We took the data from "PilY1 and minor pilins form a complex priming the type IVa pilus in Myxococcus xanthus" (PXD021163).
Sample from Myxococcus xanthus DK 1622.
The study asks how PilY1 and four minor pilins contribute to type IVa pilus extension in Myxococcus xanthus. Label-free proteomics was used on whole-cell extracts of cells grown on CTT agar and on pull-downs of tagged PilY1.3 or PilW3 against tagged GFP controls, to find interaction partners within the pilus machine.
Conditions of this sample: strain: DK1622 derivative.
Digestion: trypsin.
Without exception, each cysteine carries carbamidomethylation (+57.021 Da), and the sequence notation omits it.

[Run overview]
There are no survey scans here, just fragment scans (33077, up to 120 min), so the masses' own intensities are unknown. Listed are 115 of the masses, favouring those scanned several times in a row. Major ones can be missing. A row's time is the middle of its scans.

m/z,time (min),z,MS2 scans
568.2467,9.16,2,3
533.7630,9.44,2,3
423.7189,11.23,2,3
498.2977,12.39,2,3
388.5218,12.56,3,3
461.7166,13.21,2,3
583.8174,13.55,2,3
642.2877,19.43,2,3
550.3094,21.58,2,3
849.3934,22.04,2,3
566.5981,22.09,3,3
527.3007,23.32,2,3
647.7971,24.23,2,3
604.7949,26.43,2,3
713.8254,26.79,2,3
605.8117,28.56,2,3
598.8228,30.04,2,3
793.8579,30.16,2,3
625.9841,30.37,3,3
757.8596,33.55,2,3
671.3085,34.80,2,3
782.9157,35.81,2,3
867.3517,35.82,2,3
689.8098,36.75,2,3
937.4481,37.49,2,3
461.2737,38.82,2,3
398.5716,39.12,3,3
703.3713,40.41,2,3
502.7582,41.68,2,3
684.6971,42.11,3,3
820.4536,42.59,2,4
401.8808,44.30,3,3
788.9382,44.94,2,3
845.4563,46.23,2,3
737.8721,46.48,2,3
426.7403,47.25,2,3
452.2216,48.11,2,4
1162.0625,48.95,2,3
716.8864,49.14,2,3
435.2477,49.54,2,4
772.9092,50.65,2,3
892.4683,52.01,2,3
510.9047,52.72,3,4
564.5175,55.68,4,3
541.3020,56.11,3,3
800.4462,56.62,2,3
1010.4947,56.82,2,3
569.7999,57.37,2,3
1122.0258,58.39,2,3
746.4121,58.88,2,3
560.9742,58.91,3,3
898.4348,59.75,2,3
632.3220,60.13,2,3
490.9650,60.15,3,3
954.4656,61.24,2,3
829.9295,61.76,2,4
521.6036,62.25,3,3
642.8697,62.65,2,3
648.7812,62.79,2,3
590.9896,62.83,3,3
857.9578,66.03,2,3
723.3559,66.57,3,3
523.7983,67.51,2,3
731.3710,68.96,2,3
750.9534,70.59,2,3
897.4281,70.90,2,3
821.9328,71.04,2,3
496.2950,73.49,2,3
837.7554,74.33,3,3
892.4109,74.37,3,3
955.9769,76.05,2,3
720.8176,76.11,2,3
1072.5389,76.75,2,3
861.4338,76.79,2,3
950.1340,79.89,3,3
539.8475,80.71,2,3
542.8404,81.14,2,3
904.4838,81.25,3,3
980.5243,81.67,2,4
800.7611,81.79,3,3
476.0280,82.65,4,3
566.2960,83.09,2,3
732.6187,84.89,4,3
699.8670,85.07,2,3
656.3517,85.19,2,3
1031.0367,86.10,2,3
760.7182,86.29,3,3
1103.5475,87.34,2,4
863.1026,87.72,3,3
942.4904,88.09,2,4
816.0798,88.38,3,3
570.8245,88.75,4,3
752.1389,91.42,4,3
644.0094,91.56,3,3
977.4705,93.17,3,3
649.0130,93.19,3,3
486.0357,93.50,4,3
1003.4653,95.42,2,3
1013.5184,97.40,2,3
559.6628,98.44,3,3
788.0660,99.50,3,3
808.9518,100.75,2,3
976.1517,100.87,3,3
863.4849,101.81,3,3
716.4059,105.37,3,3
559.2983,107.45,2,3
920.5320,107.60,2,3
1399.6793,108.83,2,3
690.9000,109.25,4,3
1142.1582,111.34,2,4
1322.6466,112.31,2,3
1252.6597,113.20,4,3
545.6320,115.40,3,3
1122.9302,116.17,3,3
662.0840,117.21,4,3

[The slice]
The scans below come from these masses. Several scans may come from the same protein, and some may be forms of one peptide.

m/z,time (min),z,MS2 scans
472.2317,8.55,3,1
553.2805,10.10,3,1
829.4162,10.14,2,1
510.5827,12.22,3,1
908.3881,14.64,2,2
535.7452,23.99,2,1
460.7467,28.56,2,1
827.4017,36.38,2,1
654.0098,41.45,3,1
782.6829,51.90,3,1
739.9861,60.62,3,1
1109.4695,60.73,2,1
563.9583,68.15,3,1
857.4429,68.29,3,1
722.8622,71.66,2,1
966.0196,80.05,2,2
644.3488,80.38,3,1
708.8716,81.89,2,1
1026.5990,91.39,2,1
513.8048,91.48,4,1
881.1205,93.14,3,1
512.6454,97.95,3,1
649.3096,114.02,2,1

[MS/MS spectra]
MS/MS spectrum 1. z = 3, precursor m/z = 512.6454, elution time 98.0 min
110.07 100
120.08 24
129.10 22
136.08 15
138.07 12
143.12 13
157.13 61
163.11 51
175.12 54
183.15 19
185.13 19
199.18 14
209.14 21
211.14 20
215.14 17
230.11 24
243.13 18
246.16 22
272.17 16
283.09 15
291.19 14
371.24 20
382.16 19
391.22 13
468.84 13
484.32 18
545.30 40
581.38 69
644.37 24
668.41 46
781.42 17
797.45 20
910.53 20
Proposed peptide: ALLTQVLESPLVPR
Reliability: 99%
Not ruled out: none
Source protein: M3 family oligoendopeptidase (MXAN_3583, Q1D6F0)
Ion assignments: [(581.38, "y5"), (157.13, "a2"), (175.12, "y1"), (668.41, "y6"), (230.11, "int TQ"), (910.53, "y8"), (797.45, "y7"), (371.24, "y3"), (211.14, "int PL"), (183.15, "int PL-CO"), (185.13, "b2"), (243.13, "int LE"), (484.32, "y4"), (215.14, "int LT"), (272.17, "y2"), (291.19, "y5 2+")]

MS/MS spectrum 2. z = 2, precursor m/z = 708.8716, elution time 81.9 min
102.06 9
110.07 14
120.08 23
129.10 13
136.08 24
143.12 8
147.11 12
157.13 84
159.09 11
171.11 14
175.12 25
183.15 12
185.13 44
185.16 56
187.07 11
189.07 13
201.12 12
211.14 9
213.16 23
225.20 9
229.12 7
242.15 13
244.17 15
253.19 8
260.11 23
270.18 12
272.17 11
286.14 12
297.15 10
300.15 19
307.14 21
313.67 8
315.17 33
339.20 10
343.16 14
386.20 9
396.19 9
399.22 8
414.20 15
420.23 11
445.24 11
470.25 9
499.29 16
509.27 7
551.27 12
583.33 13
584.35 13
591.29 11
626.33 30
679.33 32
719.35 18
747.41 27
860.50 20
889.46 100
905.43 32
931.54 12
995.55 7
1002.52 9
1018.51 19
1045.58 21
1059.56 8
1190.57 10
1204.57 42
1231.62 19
Proposed peptide: VLGELWQTWER
Reliability: 90%
Not ruled out: none
Source protein: M3 family oligoendopeptidase (MXAN_3583, Q1D6F0)
Ion assignments: [(185.16, "a2"), (1204.57, "y9"), (905.43, "y6"), (175.12, "y1"), (213.16, "b2"), (300.15, "int LGE"), (1018.51, "y7"), (719.35, "y5"), (270.18, "b3"), (159.09, "W immonium"), (591.29, "y4"), (102.06, "E immonium"), (399.22, "b4")]

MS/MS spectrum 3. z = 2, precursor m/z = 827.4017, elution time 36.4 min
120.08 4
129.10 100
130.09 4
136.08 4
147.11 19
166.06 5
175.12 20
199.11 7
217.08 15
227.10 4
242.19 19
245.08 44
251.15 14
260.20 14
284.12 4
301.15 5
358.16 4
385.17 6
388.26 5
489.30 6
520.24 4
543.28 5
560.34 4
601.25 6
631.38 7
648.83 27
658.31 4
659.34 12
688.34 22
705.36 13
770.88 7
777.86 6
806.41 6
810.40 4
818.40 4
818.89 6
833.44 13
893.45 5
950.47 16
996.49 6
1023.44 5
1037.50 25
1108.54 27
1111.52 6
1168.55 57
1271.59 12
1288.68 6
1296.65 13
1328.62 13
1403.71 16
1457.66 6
Proposed peptide: DELKGDYSDAATGALK
Reliability: 99%
Not ruled out: none
Source protein: M3 family oligoendopeptidase (MXAN_3583, Q1D6F0)
Ion assignments: [(129.10, "y1-H2O"), (1168.55, "y12"), (245.08, "b2"), (648.83, "y13 2+"), (147.11, "y1"), (242.19, "y2-H2O"), (217.08, "a2"), (260.20, "y2"), (705.36, "y14 2+"), (833.44, "y9"), (1296.65, "y13"), (631.38, "y7"), (996.49, "y10"), (489.30, "y5"), (1111.52, "y11"), (818.89, "p-NH3 2+"), (1023.44, "b9"), (388.26, "y4"), (301.15, "int KGD"), (543.28, "b5"), (560.34, "y6"), (130.09, "y1-NH3"), (658.31, "b6"), (358.16, "b3"), (818.40, "p-H2O 2+"), (136.08, "Y immonium")]

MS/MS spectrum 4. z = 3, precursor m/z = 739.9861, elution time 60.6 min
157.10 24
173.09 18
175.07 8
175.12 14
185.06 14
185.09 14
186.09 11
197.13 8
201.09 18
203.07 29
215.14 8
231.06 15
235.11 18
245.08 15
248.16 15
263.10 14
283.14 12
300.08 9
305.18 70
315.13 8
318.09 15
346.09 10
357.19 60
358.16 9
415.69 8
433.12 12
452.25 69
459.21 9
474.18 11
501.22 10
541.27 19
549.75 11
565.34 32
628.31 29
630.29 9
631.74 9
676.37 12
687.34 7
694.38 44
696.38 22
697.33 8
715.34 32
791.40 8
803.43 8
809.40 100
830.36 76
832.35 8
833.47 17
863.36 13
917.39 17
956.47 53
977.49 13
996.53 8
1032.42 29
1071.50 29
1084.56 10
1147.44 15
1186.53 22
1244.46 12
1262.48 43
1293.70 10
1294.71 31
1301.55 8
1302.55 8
Proposed peptide: AERPSSSDSDDDFDELFGTK
Reliability: 99%
Not ruled out: none
Source protein: Adventurous gliding motility protein AgmX (agmX, Q1D2V2)
Ion assignments: [(809.40, "y7"), (830.36, "b8"), (305.18, "y3"), (452.25, "y4"), (357.19, "b3"), (956.47, "y8"), (694.38, "y6"), (1262.48, "b12"), (715.34, "b7"), (565.34, "y5"), (1071.50, "y9"), (1032.42, "b10"), (203.07, "int SD"), (628.31, "b6"), (157.10, "int PS-CO"), (1186.53, "y10"), (541.27, "b5"), (173.09, "a2"), (201.09, "b2"), (235.11, "int DF-CO"), (917.39, "b9"), (1147.44, "b11"), (318.09, "int DSD"), (231.06, "int DD"), (248.16, "y2"), (245.08, "int DE"), (185.06, "int SD-H2O"), (185.09, "int PS"), (263.10, "int DF"), (433.12, "int DSDD"), (676.37, "y6-H2O"), (1244.46, "b12-H2O"), (474.18, "int PSSSD"), (346.09, "int DDD"), (300.08, "int DSD-H2O"), (358.16, "int DEL"), (631.74, "b12 2+"), (459.21, "b9 2+"), (697.33, "b7-H2O"), (1302.55, "y11 iso1"), (791.40, "y7-H2O"), (1301.55, "y11"), (415.69, "b8 2+"), (175.07, "int SS"), (687.34, "a7")]

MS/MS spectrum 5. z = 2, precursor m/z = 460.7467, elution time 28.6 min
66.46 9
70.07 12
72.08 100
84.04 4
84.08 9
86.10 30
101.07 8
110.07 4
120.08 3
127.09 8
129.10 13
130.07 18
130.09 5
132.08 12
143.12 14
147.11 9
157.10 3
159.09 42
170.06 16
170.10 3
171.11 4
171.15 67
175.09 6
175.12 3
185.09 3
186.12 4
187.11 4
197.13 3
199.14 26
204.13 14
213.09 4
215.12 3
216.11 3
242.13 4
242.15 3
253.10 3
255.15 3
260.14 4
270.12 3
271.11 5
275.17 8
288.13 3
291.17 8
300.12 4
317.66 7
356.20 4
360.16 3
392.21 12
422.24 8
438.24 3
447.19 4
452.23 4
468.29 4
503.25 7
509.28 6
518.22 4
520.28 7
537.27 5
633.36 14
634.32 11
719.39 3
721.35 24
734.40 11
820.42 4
Proposed peptide: WTIQTSGK
Reliability: 99%
Not ruled out: none
Source protein: Adventurous gliding motility protein AgmX (agmX, Q1D2V2)
Ion assignments: [(159.09, "W immonium"), (86.10, "L/I immonium"), (204.13, "y2"), (633.36, "y6"), (129.10, "y1-H2O"), (392.21, "y4"), (734.40, "y7"), (84.08, "K-NH3 immonium"), (147.11, "y1"), (291.17, "y3"), (101.07, "Q immonium"), (520.28, "y5"), (503.25, "y5-NH3"), (130.09, "y1-NH3"), (260.14, "a2"), (186.12, "y2-H2O"), (84.04, "Q-NH3 immonium"), (187.11, "y2-NH3"), (452.23, "p-NH3 2+"), (270.12, "b2-H2O"), (288.13, "b2")]

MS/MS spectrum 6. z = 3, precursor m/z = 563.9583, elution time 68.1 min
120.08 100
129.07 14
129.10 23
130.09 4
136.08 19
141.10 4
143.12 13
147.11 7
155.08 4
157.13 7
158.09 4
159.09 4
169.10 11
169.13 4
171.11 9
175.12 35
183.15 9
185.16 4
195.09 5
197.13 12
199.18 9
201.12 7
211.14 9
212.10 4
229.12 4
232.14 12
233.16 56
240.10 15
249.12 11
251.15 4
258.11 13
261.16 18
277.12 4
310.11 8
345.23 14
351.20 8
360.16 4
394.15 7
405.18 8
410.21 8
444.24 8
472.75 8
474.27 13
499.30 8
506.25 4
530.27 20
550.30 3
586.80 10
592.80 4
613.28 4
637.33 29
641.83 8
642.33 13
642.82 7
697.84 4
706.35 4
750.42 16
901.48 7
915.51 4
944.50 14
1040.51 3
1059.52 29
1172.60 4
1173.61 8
Proposed peptide: LFEQLDGHLYEIGR
Reliability: 99%
Not ruled out: none
Source protein: M3 family oligoendopeptidase (MXAN_3583, Q1D6F0)
Ion assignments: [(120.08, "F immonium"), (233.16, "a2"), (175.12, "y1"), (1059.52, "y9"), (637.33, "y5"), (530.27, "y9 2+"), (136.08, "Y immonium"), (261.16, "b2"), (750.42, "y6"), (240.10, "int EQ-H2O"), (944.50, "y8"), (345.23, "y3"), (258.11, "int EQ"), (143.12, "int IG-CO"), (642.33, "y11-NH3 2+"), (474.27, "y4"), (232.14, "y2"), (249.12, "int FE-CO"), (586.80, "y10 2+"), (171.11, "int IG"), (641.83, "y11-H2O 2+"), (405.18, "int FEQ"), (310.11, "int DGH"), (472.75, "y8 2+"), (444.24, "y7 2+"), (201.12, "int LD-CO"), (195.09, "int GH"), (229.12, "int LD"), (277.12, "int FE"), (158.09, "y1-NH3"), (706.35, "y12-H2O 2+"), (1172.60, "y10"), (251.15, "int HL")]

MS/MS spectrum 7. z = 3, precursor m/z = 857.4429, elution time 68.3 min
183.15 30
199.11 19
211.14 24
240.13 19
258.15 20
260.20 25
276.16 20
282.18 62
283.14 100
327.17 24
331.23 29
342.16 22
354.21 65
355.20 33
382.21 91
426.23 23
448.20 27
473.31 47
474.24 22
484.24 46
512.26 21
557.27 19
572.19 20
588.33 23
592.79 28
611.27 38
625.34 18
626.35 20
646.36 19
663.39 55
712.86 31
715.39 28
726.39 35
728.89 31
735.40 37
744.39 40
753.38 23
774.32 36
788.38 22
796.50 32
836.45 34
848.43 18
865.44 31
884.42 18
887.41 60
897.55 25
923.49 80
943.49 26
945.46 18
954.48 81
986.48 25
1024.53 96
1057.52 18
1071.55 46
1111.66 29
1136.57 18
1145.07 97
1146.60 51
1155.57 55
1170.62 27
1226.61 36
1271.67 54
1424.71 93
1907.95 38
Proposed peptide: APLPANVPEKEPTAMTSTFDAAALK
Reliability: 99%
Not ruled out: none
Source protein: M3 family oligoendopeptidase (MXAN_3583, Q1D6F0)
Ion assignments: [(283.14, "int PAN"), (1145.07, "y22 2+"), (1024.53, "y10"), (1424.71, "y14"), (382.21, "int PANV"), (954.48, "y18 2+"), (923.49, "y9"), (282.18, "b3"), (663.39, "b7"), (1155.57, "y11"), (473.31, "y5"), (484.24, "int PEKE"), (1907.95, "y18"), (735.40, "y7"), (1226.61, "y12"), (836.45, "y8"), (355.20, "int PEK"), (712.86, "y14 2+"), (183.15, "int PL-CO"), (331.23, "y3"), (260.20, "y2"), (211.14, "int PL"), (588.33, "y6"), (258.15, "int EK"), (240.13, "int EK-H2O"), (199.11, "int PT"), (646.36, "b7-NH3"), (945.46, "y18-H2O 2+"), (1136.57, "y22-NH3 2+")]

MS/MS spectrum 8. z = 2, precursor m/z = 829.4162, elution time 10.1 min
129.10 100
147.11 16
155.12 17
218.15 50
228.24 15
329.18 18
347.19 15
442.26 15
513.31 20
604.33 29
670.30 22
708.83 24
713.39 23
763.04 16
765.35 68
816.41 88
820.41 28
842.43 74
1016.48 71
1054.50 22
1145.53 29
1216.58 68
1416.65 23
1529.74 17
Proposed peptide: KLAEAEAEPDKEEAK
Reliability: 99%
Not ruled out: none
Source protein: Adventurous gliding motility protein AgmX (agmX, Q1D2V2)
Ion assignments: [(129.10, "y1-H2O"), (816.41, "y7"), (842.43, "b8"), (1016.48, "y9"), (1216.58, "y11"), (218.15, "y2"), (604.33, "y5"), (1145.53, "y10"), (820.41, "p-H2O 2+"), (708.83, "y13 2+"), (713.39, "b7"), (1416.65, "y13"), (1054.50, "b10"), (670.30, "int PDKEEA"), (513.31, "b5"), (329.18, "y3-H2O"), (1529.74, "y14"), (147.11, "y1"), (347.19, "y3"), (442.26, "b4")]

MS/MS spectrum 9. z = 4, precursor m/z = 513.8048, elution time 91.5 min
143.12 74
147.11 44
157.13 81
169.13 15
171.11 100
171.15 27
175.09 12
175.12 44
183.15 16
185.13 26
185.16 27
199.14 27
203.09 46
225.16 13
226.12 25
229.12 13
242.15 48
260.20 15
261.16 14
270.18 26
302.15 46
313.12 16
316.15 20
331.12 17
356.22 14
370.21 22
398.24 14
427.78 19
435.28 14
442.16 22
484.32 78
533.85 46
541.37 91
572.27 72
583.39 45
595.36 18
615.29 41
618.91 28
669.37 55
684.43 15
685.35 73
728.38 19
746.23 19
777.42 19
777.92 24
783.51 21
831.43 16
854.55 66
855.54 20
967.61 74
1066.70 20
Proposed peptide: LQQSDIMAVVLANKPAIIK
Reliability: 99%
Not ruled out: none
Source protein: Adventurous gliding motility protein AgmX (agmX, Q1D2V2)
Ion assignments: [(541.37, "y5"), (484.32, "y9 2+"), (685.35, "b6"), (572.27, "b5"), (854.55, "y8"), (242.15, "b2"), (302.15, "int MAV"), (533.85, "y10 2+"), (583.39, "y11 2+"), (147.11, "y1"), (618.91, "y12 2+"), (270.18, "int AVV"), (370.21, "b3"), (783.51, "y7"), (1066.70, "y10"), (316.15, "int SDI"), (427.78, "y8 2+"), (331.12, "int QSD"), (684.43, "y13 2+"), (260.20, "y2"), (398.24, "int VLAN")]

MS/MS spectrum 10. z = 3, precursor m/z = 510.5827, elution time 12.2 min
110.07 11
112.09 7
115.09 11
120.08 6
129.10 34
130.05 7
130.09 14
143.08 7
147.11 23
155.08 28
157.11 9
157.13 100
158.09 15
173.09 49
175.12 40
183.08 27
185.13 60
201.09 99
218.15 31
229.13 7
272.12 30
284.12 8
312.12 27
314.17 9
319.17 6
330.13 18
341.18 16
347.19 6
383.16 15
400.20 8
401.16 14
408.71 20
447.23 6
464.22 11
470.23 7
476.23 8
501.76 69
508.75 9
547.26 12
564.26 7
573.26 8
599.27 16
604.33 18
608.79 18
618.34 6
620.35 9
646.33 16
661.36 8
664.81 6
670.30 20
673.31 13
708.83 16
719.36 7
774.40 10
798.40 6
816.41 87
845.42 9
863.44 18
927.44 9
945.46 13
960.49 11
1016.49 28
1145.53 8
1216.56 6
Relative to scan 8, this peptide measures about 128.09 Da lighter. The peaks in common include scan 8's y2, y3, y5, y7, y9, y10, y11 and y13 2+. Moved by the same mass: scan 8's b4 to 314.17 (b3 here).
Proposed peptide: LAEAEAEPDKEEAK
Reliability: 99%
Not ruled out: none
Source protein: Adventurous gliding motility protein AgmX (agmX, Q1D2V2)
Ion assignments: [(157.13, "a2"), (201.09, "int AE"), (816.41, "y7"), (185.13, "b2"), (173.09, "int AE-CO"), (129.10, "y1-H2O"), (218.15, "y2"), (272.12, "int AEA"), (1016.49, "y9"), (183.08, "int AE-H2O"), (312.12, "int EAE-H2O"), (147.11, "y1"), (670.30, "int PDKEEA"), (408.71, "y7 2+"), (604.33, "y5"), (608.79, "y11 2+"), (330.13, "int EAE"), (341.18, "int PDK"), (599.27, "int PDKEE"), (708.83, "y13 2+"), (401.16, "int AEAE"), (130.09, "y1-NH3"), (673.31, "y12 2+"), (945.46, "y8"), (464.22, "y8-H2O 2+"), (508.75, "y9 2+"), (314.17, "b3"), (927.44, "y8-H2O"), (476.23, "y4"), (573.26, "y10 2+"), (400.20, "y7-NH3 2+"), (1145.53, "y10"), (470.23, "int EPDK"), (564.26, "y10-H2O 2+"), (719.36, "y6"), (347.19, "y3"), (1216.56, "y11"), (798.40, "y7-H2O")]
Probable second peptide in the scan: RGGEFVQAR (2+, m/z 510.27): y1 175.12, b5 547.26, y5 620.35, b6 646.33, b8 845.42, y8 863.44

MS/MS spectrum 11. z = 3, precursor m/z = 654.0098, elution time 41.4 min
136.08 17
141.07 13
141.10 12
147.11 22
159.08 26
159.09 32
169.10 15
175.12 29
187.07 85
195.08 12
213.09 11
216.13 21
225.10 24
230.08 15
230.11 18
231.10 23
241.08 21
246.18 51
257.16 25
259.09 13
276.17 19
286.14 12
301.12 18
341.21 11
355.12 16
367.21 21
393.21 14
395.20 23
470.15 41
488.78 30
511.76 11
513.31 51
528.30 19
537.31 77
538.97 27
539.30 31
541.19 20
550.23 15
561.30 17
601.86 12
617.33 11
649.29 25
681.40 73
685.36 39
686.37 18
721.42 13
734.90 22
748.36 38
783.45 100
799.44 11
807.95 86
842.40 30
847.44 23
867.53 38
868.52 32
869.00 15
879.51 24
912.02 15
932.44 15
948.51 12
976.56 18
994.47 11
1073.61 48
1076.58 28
Proposed peptide: EENDALSKPPPTPAPALGR
Reliability: 90%
Not ruled out: none
Source protein: Adventurous gliding motility protein AgmX (agmX, Q1D2V2)
Ion assignments: [(537.31, "y11 2+"), (681.40, "y7"), (513.31, "y5"), (1073.61, "y11"), (470.15, "b4-H2O"), (488.78, "y10 2+"), (175.12, "y1"), (257.16, "y5 2+"), (879.51, "y9"), (231.10, "a2"), (241.08, "b2-H2O"), (541.19, "b5-H2O"), (528.30, "y11-H2O 2+"), (976.56, "y10"), (301.12, "int NDA"), (561.30, "int PPPTPA"), (355.12, "b3-H2O"), (393.21, "int PPPT"), (259.09, "b2"), (341.21, "y7 2+")]

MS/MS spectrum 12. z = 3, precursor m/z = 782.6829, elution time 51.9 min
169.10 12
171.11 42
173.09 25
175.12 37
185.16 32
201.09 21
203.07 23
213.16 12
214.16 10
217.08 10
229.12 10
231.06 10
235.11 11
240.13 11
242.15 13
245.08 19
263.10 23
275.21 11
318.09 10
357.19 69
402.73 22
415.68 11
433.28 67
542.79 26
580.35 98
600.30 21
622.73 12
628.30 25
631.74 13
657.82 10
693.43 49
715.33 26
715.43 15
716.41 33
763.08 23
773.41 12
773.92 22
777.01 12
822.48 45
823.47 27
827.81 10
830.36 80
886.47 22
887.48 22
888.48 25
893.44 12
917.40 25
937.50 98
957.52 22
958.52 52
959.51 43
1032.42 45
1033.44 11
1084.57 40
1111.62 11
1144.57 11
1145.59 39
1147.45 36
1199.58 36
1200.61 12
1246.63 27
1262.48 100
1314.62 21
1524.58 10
Relative to scan 4, this peptide measures about 128.09 Da heavier. Recurring here: scan 4's b7, b8, b8 2+, b9, b10, b11, b12 and b12 2+. Shifted by that mass: that scan's y3 to 433.28 (y4 here), y4 to 580.35 (y5 here), y5 to 693.43 (y6 here), y6 to 822.48 (y7 here), y7 to 937.50 (y8 here).
Proposed peptide: AERPSSSDSDDDFDELFGTKK
Reliability: 99%
Not ruled out: none
Source protein: Adventurous gliding motility protein AgmX (agmX, Q1D2V2)
Ion assignments: [(1262.48, "b12"), (937.50, "y8"), (580.35, "y5"), (830.36, "b8"), (357.19, "b3"), (433.28, "y4"), (693.43, "y6"), (822.48, "y7"), (1032.42, "b10"), (1084.57, "y9"), (1147.45, "b11"), (1199.58, "y10"), (715.33, "b7"), (542.79, "y9 2+"), (173.09, "a2"), (917.40, "b9"), (628.30, "b6"), (203.07, "int SD"), (263.10, "int DF"), (402.73, "y7-H2O 2+"), (600.30, "y10 2+"), (1314.62, "y11"), (201.09, "b2"), (245.08, "int DE"), (631.74, "b12 2+"), (777.01, "p-NH3 3+"), (622.73, "b12-H2O 2+"), (415.68, "b8 2+"), (275.21, "y2"), (235.11, "int DF-CO"), (1524.58, "b14"), (657.82, "y11 2+"), (217.08, "int DE-CO"), (231.06, "int DD"), (318.09, "int DSD")]

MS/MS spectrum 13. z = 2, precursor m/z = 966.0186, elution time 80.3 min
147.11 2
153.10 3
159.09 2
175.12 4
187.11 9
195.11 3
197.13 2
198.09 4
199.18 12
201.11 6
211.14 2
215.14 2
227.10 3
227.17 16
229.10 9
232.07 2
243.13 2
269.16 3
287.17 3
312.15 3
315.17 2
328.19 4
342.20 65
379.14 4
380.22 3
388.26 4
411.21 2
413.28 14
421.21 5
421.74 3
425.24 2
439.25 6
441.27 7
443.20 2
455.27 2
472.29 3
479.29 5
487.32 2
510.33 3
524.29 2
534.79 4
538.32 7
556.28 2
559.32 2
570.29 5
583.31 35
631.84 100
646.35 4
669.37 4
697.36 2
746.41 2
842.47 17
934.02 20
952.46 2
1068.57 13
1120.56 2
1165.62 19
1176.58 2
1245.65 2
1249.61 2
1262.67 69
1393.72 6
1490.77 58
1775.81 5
Proposed peptide: LLDVPMPPPEPVSSPSLR
Reliability: 99%
Not ruled out: none
Source protein: Adventurous gliding motility protein AgmX (agmX, Q1D2V2)
Ion assignments: [(631.84, "y12 2+"), (1262.67, "y12"), (342.20, "b3"), (1490.77, "y14"), (583.31, "y11 2+"), (1165.62, "y11"), (842.47, "y8"), (227.17, "b2"), (413.28, "a4"), (1068.57, "y10"), (199.18, "a2"), (229.10, "int PM"), (187.11, "int VS"), (441.27, "b4"), (538.32, "b5"), (1393.72, "y13"), (201.11, "int PM-CO"), (421.21, "int PPPE"), (328.19, "int LDV"), (175.12, "y1"), (534.79, "y10 2+"), (669.37, "b6"), (646.35, "y6"), (195.11, "int PP"), (227.10, "int PE"), (312.15, "int DVP"), (510.33, "a5"), (472.29, "y4"), (1245.65, "y12-NH3"), (697.36, "y13 2+"), (559.32, "y5"), (197.13, "int VP"), (425.24, "int LDVP"), (443.20, "int DVPM"), (455.27, "y4-NH3")]
Probable second peptide in the scan: GTGVCAFVTVKPDWQESASEQMVGALK (3+, m/z 965.81): y1 147.11, b4 315.17, y4 388.26, y5 487.32, y11 1120.56, y12 1249.61

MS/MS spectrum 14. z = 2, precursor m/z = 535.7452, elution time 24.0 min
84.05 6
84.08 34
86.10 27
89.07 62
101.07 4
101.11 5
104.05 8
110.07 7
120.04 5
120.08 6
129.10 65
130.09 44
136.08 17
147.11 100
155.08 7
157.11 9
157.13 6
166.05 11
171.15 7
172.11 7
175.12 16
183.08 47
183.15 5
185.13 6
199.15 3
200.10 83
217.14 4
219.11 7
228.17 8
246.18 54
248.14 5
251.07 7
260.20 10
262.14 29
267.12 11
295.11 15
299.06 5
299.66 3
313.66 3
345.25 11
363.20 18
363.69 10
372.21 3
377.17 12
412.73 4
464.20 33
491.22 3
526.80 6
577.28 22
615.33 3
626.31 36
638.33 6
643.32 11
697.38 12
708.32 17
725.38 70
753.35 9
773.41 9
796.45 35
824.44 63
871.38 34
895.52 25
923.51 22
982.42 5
Proposed peptide: AQYMISDDK
Reliability: 99%
Not ruled out: none
Source protein: Adventurous gliding motility protein AgmX (agmX, Q1D2V2)
Ion assignments: [(147.11, "y1"), (200.10, "b2"), (129.10, "y1-H2O"), (183.08, "b2-NH3"), (130.09, "y1-NH3"), (871.38, "y7"), (84.08, "K-NH3 immonium"), (464.20, "y4"), (262.14, "y2"), (86.10, "L/I immonium"), (577.28, "y5"), (136.08, "Y immonium"), (708.32, "y6"), (377.17, "y3"), (104.05, "M immonium"), (172.11, "a2"), (84.05, "Q-NH3 immonium"), (982.42, "y8-NH3"), (101.11, "K immonium"), (101.07, "Q immonium"), (491.22, "y8-H2O 2+")]
Probable second peptide in the scan: RPSGPMVVVK (2+, m/z 535.31): y2 246.18, y3 345.25, b6 626.31, b7 725.38, b8 824.44, b9 923.51

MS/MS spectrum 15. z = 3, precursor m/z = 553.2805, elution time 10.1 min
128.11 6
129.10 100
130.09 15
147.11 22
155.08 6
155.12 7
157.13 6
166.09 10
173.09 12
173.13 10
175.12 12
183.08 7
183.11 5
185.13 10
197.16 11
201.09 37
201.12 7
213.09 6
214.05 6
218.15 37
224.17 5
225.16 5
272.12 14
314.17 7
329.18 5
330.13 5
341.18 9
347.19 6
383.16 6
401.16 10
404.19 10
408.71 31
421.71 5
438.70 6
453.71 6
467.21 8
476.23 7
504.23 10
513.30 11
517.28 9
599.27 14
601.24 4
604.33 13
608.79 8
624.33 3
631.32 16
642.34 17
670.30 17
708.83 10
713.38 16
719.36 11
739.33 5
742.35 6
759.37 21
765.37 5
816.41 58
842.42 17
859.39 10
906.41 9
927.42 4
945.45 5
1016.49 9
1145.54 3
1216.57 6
The same neutral mass as scan 8, at another charge and at about the same time. The peaks in common include scan 8's y2, y3, y5, y7, y9, y10, y11 and y13 2+.
Proposed peptide: KLAEAEAEPDKEEAK
Reliability: 99%
Not ruled out: none
Source protein: Adventurous gliding motility protein AgmX (agmX, Q1D2V2)
Ion assignments: [(129.10, "y1-H2O"), (816.41, "y7"), (218.15, "y2"), (201.09, "int AE"), (408.71, "y7 2+"), (147.11, "y1"), (642.34, "b6"), (842.42, "b8"), (670.30, "int PDKEEA"), (713.38, "b7"), (130.09, "y1-NH3"), (599.27, "int PDKEE"), (272.12, "int AEA"), (604.33, "y5"), (173.09, "int AE-CO"), (719.36, "y6"), (513.30, "b5"), (708.83, "y13 2+"), (401.16, "int AEAE"), (185.13, "int LA"), (341.18, "int PDK"), (1016.49, "y9"), (608.79, "y11 2+"), (201.12, "y2-NH3"), (183.08, "int AE-H2O"), (314.17, "int LAE"), (476.23, "y4"), (347.19, "y3"), (157.13, "int LA-CO"), (213.09, "int PD"), (1216.57, "y11"), (224.17, "b2-H2O"), (945.45, "y8"), (765.37, "y14 2+"), (225.16, "b2-NH3"), (330.13, "int EAE"), (329.18, "y3-H2O"), (1145.54, "y10"), (624.33, "b6-H2O")]
Probable second peptide in the scan: VTM[Oxidation]QNLNDR (2+, m/z 553.77): y1 175.12, y3 404.19, y4 517.28, y5 631.32, y6 759.37, y7 906.41

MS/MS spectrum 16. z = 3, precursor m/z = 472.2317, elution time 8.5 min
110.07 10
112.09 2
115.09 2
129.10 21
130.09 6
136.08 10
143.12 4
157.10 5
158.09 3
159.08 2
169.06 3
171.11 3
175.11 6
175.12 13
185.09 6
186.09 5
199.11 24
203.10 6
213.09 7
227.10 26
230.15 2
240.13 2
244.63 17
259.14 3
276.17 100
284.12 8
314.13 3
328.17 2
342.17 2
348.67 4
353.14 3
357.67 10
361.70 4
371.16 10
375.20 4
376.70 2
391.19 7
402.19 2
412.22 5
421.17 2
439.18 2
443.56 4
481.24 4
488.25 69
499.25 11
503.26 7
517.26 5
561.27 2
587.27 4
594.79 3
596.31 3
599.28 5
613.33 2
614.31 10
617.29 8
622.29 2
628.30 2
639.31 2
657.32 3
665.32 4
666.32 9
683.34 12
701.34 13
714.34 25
Proposed peptide: TTKPDASPEPDTR
Reliability: 99%
Not ruled out: none
Source protein: M3 family oligoendopeptidase (MXAN_3583, Q1D6F0)
Ion assignments: [(276.17, "y2"), (488.25, "y4"), (227.10, "int PE"), (714.34, "y6"), (199.11, "int PE-CO"), (244.63, "y4 2+"), (701.34, "b7"), (175.12, "y1"), (683.34, "b7-H2O"), (371.16, "int PDAS"), (614.31, "b6"), (357.67, "y6 2+"), (284.12, "int PDA"), (617.29, "y5"), (213.09, "int PD"), (391.19, "y3"), (175.11, "a2"), (185.09, "b2-H2O"), (203.10, "b2"), (412.22, "int KPDA"), (157.10, "b3-H2O 2+"), (599.28, "y5-H2O"), (348.67, "y6-H2O 2+"), (657.32, "y12 2+"), (158.09, "y1-NH3"), (596.31, "b6-H2O"), (314.13, "int SPE"), (259.14, "y2-NH3"), (342.17, "b7-H2O 2+"), (159.08, "int AS"), (230.15, "int TK"), (439.18, "int PEPD"), (112.09, "R-NH3 immonium")]

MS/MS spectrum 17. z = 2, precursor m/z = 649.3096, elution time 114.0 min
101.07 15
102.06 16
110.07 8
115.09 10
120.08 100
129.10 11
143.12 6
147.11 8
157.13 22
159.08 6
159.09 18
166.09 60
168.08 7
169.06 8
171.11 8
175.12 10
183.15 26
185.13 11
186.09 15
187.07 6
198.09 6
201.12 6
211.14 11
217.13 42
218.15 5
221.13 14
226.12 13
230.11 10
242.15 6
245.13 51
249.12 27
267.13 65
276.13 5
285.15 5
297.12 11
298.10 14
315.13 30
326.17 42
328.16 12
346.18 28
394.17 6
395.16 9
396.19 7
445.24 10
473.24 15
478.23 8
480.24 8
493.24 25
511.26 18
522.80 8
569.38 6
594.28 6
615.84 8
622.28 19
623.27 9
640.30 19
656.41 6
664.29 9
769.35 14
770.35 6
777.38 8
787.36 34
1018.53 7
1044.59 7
Proposed peptide: QGEPIDFPFTF
Reliability: 99%
Not ruled out: none
Source protein: Adventurous gliding motility protein AgmX (agmX, Q1D2V2)
Ion assignments: [(120.08, "F immonium"), (267.13, "y2"), (166.09, "y1"), (245.13, "int FP"), (326.17, "int PID"), (217.13, "int FP-CO"), (787.36, "b7"), (315.13, "b3"), (346.18, "int PFT"), (249.12, "y2-H2O"), (183.15, "int PI-CO"), (493.24, "y4-H2O"), (622.28, "b6-H2O"), (640.30, "b6"), (511.26, "y4"), (102.06, "E immonium"), (101.07, "a1"), (186.09, "b2"), (473.24, "int PIDF"), (298.10, "b3-NH3"), (769.35, "b7-H2O"), (328.16, "int PFT-H2O"), (297.12, "b3-H2O"), (211.14, "int PI"), (395.16, "b4-NH3"), (623.27, "b6-NH3"), (169.06, "b2-NH3"), (396.19, "y3-H2O"), (168.08, "b2-H2O"), (187.07, "int GE"), (159.08, "int GE-CO"), (394.17, "b4-H2O")]

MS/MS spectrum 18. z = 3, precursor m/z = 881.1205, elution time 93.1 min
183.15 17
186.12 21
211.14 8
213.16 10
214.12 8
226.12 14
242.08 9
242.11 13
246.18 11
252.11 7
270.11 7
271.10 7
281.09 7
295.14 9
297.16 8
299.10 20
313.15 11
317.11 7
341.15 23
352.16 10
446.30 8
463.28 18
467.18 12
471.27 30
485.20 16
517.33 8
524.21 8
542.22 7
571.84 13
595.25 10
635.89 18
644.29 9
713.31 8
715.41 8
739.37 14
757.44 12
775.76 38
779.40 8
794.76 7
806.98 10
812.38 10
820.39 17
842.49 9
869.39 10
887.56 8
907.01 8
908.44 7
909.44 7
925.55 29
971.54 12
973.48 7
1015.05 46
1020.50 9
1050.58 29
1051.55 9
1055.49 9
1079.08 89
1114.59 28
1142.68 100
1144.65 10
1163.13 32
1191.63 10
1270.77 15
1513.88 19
Proposed peptide: GDSGPAGASEEAVGWKPSAASVLASLVK
Reliability: 99%
Not ruled out: none
Source protein: Adventurous gliding motility protein AgmX (agmX, Q1D2V2)
Ion assignments: [(1142.68, "y12"), (1079.08, "y22 2+"), (1015.05, "y20 2+"), (1163.13, "y24 2+"), (471.27, "int VGWK"), (1050.58, "y21 2+"), (1114.59, "y23 2+"), (299.10, "b4-H2O"), (1513.88, "y15"), (635.89, "y13 2+"), (485.20, "b6"), (1270.77, "y13"), (226.12, "int GPA"), (242.11, "int SGP"), (571.84, "y12 2+"), (467.18, "b6-H2O"), (971.54, "y19 2+"), (757.44, "y15 2+"), (313.15, "int SGPA"), (246.18, "y2"), (806.98, "y16 2+"), (869.39, "b19-NH3 2+"), (1191.63, "y25 2+"), (595.25, "b8-H2O"), (213.16, "int VL"), (242.08, "b3-H2O"), (842.49, "y17 2+"), (907.01, "y18 2+"), (446.30, "y4"), (517.33, "y5"), (297.16, "int PAGA"), (524.21, "b7-H2O"), (887.56, "y9"), (794.76, "y25 3+"), (542.22, "b7"), (317.11, "b4")]

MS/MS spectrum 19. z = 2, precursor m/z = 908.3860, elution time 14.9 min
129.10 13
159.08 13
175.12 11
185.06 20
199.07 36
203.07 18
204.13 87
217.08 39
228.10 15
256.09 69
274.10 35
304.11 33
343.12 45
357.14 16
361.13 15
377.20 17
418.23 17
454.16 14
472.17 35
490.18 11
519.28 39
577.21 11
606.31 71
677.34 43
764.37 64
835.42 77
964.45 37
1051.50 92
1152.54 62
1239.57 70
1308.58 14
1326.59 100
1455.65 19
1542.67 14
Proposed peptide: DSASESSTSEASASTDVGK
Reliability: 99%
Not ruled out: none
Source protein: Adventurous gliding motility protein AgmX (agmX, Q1D2V2)
Ion assignments: [(1326.59, "y14"), (1051.50, "y11"), (204.13, "y2"), (835.42, "y9"), (606.31, "y6"), (1239.57, "y13"), (256.09, "b3-H2O"), (764.37, "y8"), (1152.54, "y12"), (343.12, "b4-H2O"), (677.34, "y7"), (217.08, "int SE"), (519.28, "y5"), (964.45, "y10"), (199.07, "int SE-H2O"), (472.17, "b5-H2O"), (274.10, "b3"), (304.11, "int SES"), (185.06, "b2-H2O"), (1455.65, "y15"), (203.07, "b2"), (418.23, "y4"), (361.13, "b4"), (1542.67, "y16"), (1308.58, "y14-H2O"), (129.10, "y1-H2O"), (159.08, "int SA"), (490.18, "b5"), (577.21, "b6")]

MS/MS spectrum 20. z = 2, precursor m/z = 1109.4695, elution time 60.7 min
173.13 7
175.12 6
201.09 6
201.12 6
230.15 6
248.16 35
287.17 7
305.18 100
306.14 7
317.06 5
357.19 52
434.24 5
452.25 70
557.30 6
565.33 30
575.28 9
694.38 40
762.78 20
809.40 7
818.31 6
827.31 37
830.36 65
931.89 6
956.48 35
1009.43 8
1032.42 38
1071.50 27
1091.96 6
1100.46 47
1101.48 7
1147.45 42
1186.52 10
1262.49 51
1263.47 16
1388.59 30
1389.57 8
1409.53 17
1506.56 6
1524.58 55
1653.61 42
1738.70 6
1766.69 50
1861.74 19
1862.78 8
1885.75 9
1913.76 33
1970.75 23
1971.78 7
Same neutral mass as scan 4, in a different charge state and at about the same time. The peaks in common include that scan's y3, y4, y5, y6, y7, y8, y9 and y10.
Proposed peptide: AERPSSSDSDDDFDELFGTK
Reliability: 99%
Not ruled out: none
Source protein: Adventurous gliding motility protein AgmX (agmX, Q1D2V2)
Ion assignments: [(305.18, "y3"), (452.25, "y4"), (830.36, "b8"), (1524.58, "b14"), (357.19, "b3"), (1262.49, "b12"), (1766.69, "b16"), (1100.46, "p-H2O 2+"), (1653.61, "b15"), (1147.45, "b11"), (694.38, "y6"), (1032.42, "b10"), (827.31, "b15 2+"), (956.48, "y8"), (248.16, "y2"), (1913.76, "b17"), (1388.59, "y12"), (565.33, "y5"), (1071.50, "y9"), (762.78, "b14 2+"), (1861.74, "y17"), (1409.53, "b13"), (1186.52, "y10"), (1009.43, "y18 2+"), (306.14, "int FGT"), (809.40, "y7"), (287.17, "y3-H2O"), (230.15, "y2-H2O"), (1738.70, "a16"), (1506.56, "b14-H2O"), (201.09, "b2"), (818.31, "b15-H2O 2+"), (434.24, "y4-H2O")]

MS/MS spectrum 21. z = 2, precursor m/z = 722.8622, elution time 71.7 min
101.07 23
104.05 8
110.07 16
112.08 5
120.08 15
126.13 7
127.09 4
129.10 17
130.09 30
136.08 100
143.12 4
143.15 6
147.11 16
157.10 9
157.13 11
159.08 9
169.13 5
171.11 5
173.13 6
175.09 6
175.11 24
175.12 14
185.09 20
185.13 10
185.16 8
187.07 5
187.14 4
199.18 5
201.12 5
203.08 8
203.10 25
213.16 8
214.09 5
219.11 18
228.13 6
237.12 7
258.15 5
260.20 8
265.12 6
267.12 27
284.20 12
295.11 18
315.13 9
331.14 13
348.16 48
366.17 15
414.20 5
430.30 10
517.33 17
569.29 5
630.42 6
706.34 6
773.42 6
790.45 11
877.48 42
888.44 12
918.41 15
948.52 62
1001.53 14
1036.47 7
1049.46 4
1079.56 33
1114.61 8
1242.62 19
Proposed peptide: TTYMASCISGLIK
Reliability: 99%
Not ruled out: none
Source protein: Adventurous gliding motility protein AgmX (agmX, Q1D2V2)
Ion assignments: [(136.08, "Y immonium"), (948.52, "y9"), (348.16, "b3-H2O"), (877.48, "y8"), (1079.56, "y10"), (130.09, "y1-NH3"), (267.12, "int YM-CO"), (203.10, "b2"), (175.11, "a2"), (185.09, "b2-H2O"), (1242.62, "y11"), (295.11, "int YM"), (129.10, "y1-H2O"), (517.33, "y5"), (147.11, "y1"), (366.17, "b3"), (284.20, "int GLI"), (790.45, "y7"), (430.30, "y4"), (159.08, "int AS"), (260.20, "y2"), (203.08, "int MA"), (104.05, "M immonium"), (237.12, "int TY-CO"), (630.42, "y6"), (773.42, "y7-NH3"), (265.12, "int TY"), (175.09, "int MA-CO"), (173.13, "int IS-CO"), (171.11, "int GL"), (258.15, "int ISG"), (201.12, "int IS"), (143.12, "int GL-CO")]

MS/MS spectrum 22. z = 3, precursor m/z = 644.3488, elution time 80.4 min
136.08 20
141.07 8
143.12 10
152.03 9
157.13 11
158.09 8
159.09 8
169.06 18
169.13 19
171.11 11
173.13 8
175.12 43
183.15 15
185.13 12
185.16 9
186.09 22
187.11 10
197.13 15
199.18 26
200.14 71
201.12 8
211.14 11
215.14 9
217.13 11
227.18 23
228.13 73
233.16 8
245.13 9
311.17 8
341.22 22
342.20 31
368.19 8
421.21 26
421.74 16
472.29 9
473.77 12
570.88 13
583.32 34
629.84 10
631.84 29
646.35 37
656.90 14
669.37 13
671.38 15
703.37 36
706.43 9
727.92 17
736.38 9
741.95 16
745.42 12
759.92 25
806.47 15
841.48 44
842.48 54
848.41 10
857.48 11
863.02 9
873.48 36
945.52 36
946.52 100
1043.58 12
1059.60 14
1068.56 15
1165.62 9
Same neutral mass as scan 13, in a different charge state and at about the same time. The peaks in common include that scan's y1, y4, y6, y8, y10, y11, y11 2+ and y12 2+.
Proposed peptide: LLDVPMPPPEPVSSPSLR
Reliability: 99%
Not ruled out: none
Source protein: Adventurous gliding motility protein AgmX (agmX, Q1D2V2)
Ion assignments: [(228.13, "y4-NH3 2+"), (842.48, "y8"), (175.12, "y1"), (646.35, "y6"), (583.32, "y11 2+"), (342.20, "b3"), (631.84, "y12 2+"), (421.21, "int PPPE"), (199.18, "a2"), (227.18, "b2"), (421.74, "y8 2+"), (1068.56, "y10"), (669.37, "b6"), (745.42, "y7"), (1165.62, "y11"), (472.29, "y4"), (158.09, "y1-NH3")]

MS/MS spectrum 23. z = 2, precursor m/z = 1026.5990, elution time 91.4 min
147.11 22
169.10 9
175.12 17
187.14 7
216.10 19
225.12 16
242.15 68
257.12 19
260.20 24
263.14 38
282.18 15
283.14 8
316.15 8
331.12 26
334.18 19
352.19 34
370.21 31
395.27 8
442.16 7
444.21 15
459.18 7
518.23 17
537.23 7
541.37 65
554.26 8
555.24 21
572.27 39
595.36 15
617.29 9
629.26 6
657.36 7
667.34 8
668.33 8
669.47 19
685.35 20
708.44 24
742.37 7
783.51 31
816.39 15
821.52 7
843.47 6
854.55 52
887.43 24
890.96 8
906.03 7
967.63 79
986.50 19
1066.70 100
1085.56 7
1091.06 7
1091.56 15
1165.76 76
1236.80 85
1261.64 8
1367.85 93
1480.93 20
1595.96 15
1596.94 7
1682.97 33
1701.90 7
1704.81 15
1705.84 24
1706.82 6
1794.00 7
Same neutral mass as scan 9, at another charge and at about the same time. The peaks in common include that scan's b5, b6, y1, y2, y5, y7, y8 and y10.
Proposed peptide: LQQSDIMAVVLANKPAIIK
Reliability: 99%
Not ruled out: none
Source protein: Adventurous gliding motility protein AgmX (agmX, Q1D2V2)
Ion assignments: [(1066.70, "y10"), (1367.85, "y13"), (1236.80, "y12"), (967.63, "y9"), (1165.76, "y11"), (242.15, "b2"), (541.37, "y5"), (854.55, "y8"), (572.27, "b5"), (370.21, "b3"), (783.51, "y7"), (331.12, "int QSD"), (260.20, "y2"), (887.43, "b8"), (147.11, "y1"), (555.24, "b5-NH3"), (685.35, "b6"), (1480.93, "y14"), (669.47, "y6"), (257.12, "int QQ"), (216.10, "int QS"), (986.50, "b9"), (225.12, "b2-NH3"), (816.39, "b7"), (1595.96, "y15"), (282.18, "int PAI"), (444.21, "int QSDI"), (169.10, "int PA"), (316.15, "int SDI"), (395.27, "int PAII"), (668.33, "b6-NH3"), (667.34, "b6-H2O"), (657.36, "a6"), (906.03, "y17 2+"), (459.18, "int QQSD"), (1085.56, "b10")]

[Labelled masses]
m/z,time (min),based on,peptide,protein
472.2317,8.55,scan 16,TTKPDASPEPDTR,M3 family oligoendopeptidase (Q1D6F0)
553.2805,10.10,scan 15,KLAEAEAEPDKEEAK,agmX
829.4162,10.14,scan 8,KLAEAEAEPDKEEAK,agmX
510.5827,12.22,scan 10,LAEAEAEPDKEEAK,agmX
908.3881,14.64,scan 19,DSASESSTSEASASTDVGK,agmX
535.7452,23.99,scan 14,AQYMISDDK,agmX
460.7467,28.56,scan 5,WTIQTSGK,agmX
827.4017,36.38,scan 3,DELKGDYSDAATGALK,M3 family oligoendopeptidase (Q1D6F0)
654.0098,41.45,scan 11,EENDALSKPPPTPAPALGR,agmX
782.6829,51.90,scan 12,AERPSSSDSDDDFDELFGTKK,agmX
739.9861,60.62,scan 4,AERPSSSDSDDDFDELFGTK,agmX
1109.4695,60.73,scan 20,AERPSSSDSDDDFDELFGTK,agmX
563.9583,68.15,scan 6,LFEQLDGHLYEIGR,M3 family oligoendopeptidase (Q1D6F0)
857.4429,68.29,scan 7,APLPANVPEKEPTAMTSTFDAAALK,M3 family oligoendopeptidase (Q1D6F0)
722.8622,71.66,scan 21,TTYMASCISGLIK,agmX
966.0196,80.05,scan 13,LLDVPMPPPEPVSSPSLR,agmX
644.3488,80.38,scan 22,LLDVPMPPPEPVSSPSLR,agmX
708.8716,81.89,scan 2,VLGELWQTWER,M3 family oligoendopeptidase (Q1D6F0)
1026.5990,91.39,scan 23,LQQSDIMAVVLANKPAIIK,agmX
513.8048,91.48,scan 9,LQQSDIMAVVLANKPAIIK,agmX
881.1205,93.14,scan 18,GDSGPAGASEEAVGWKPSAASVLASLVK,agmX
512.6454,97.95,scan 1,ALLTQVLESPLVPR,M3 family oligoendopeptidase (Q1D6F0)
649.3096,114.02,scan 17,QGEPIDFPFTF,agmX

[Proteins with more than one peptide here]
- Scans 1, 2, 3, 6, 7 and 16: 6 peptides of M3 family oligoendopeptidase (MXAN_3583, Q1D6F0). These scans cover residues 63-87, 145-158, 289-304, 355-367, 409-422 and 595-605 of its 736 residues.
- Scans 4, 5, 8, 9, 10, 11, 12, 13, 14, 15, 17, 18, 19, 20, 21, 22 and 23: 13 peptides of Adventurous gliding motility protein AgmX (agmX, Q1D2V2). These scans cover residues 10-18, 47-65, 130-144, 244-290, 298-315, 536-556, 584-602, 622-629, 642-654 and 664-674 of its 674 residues.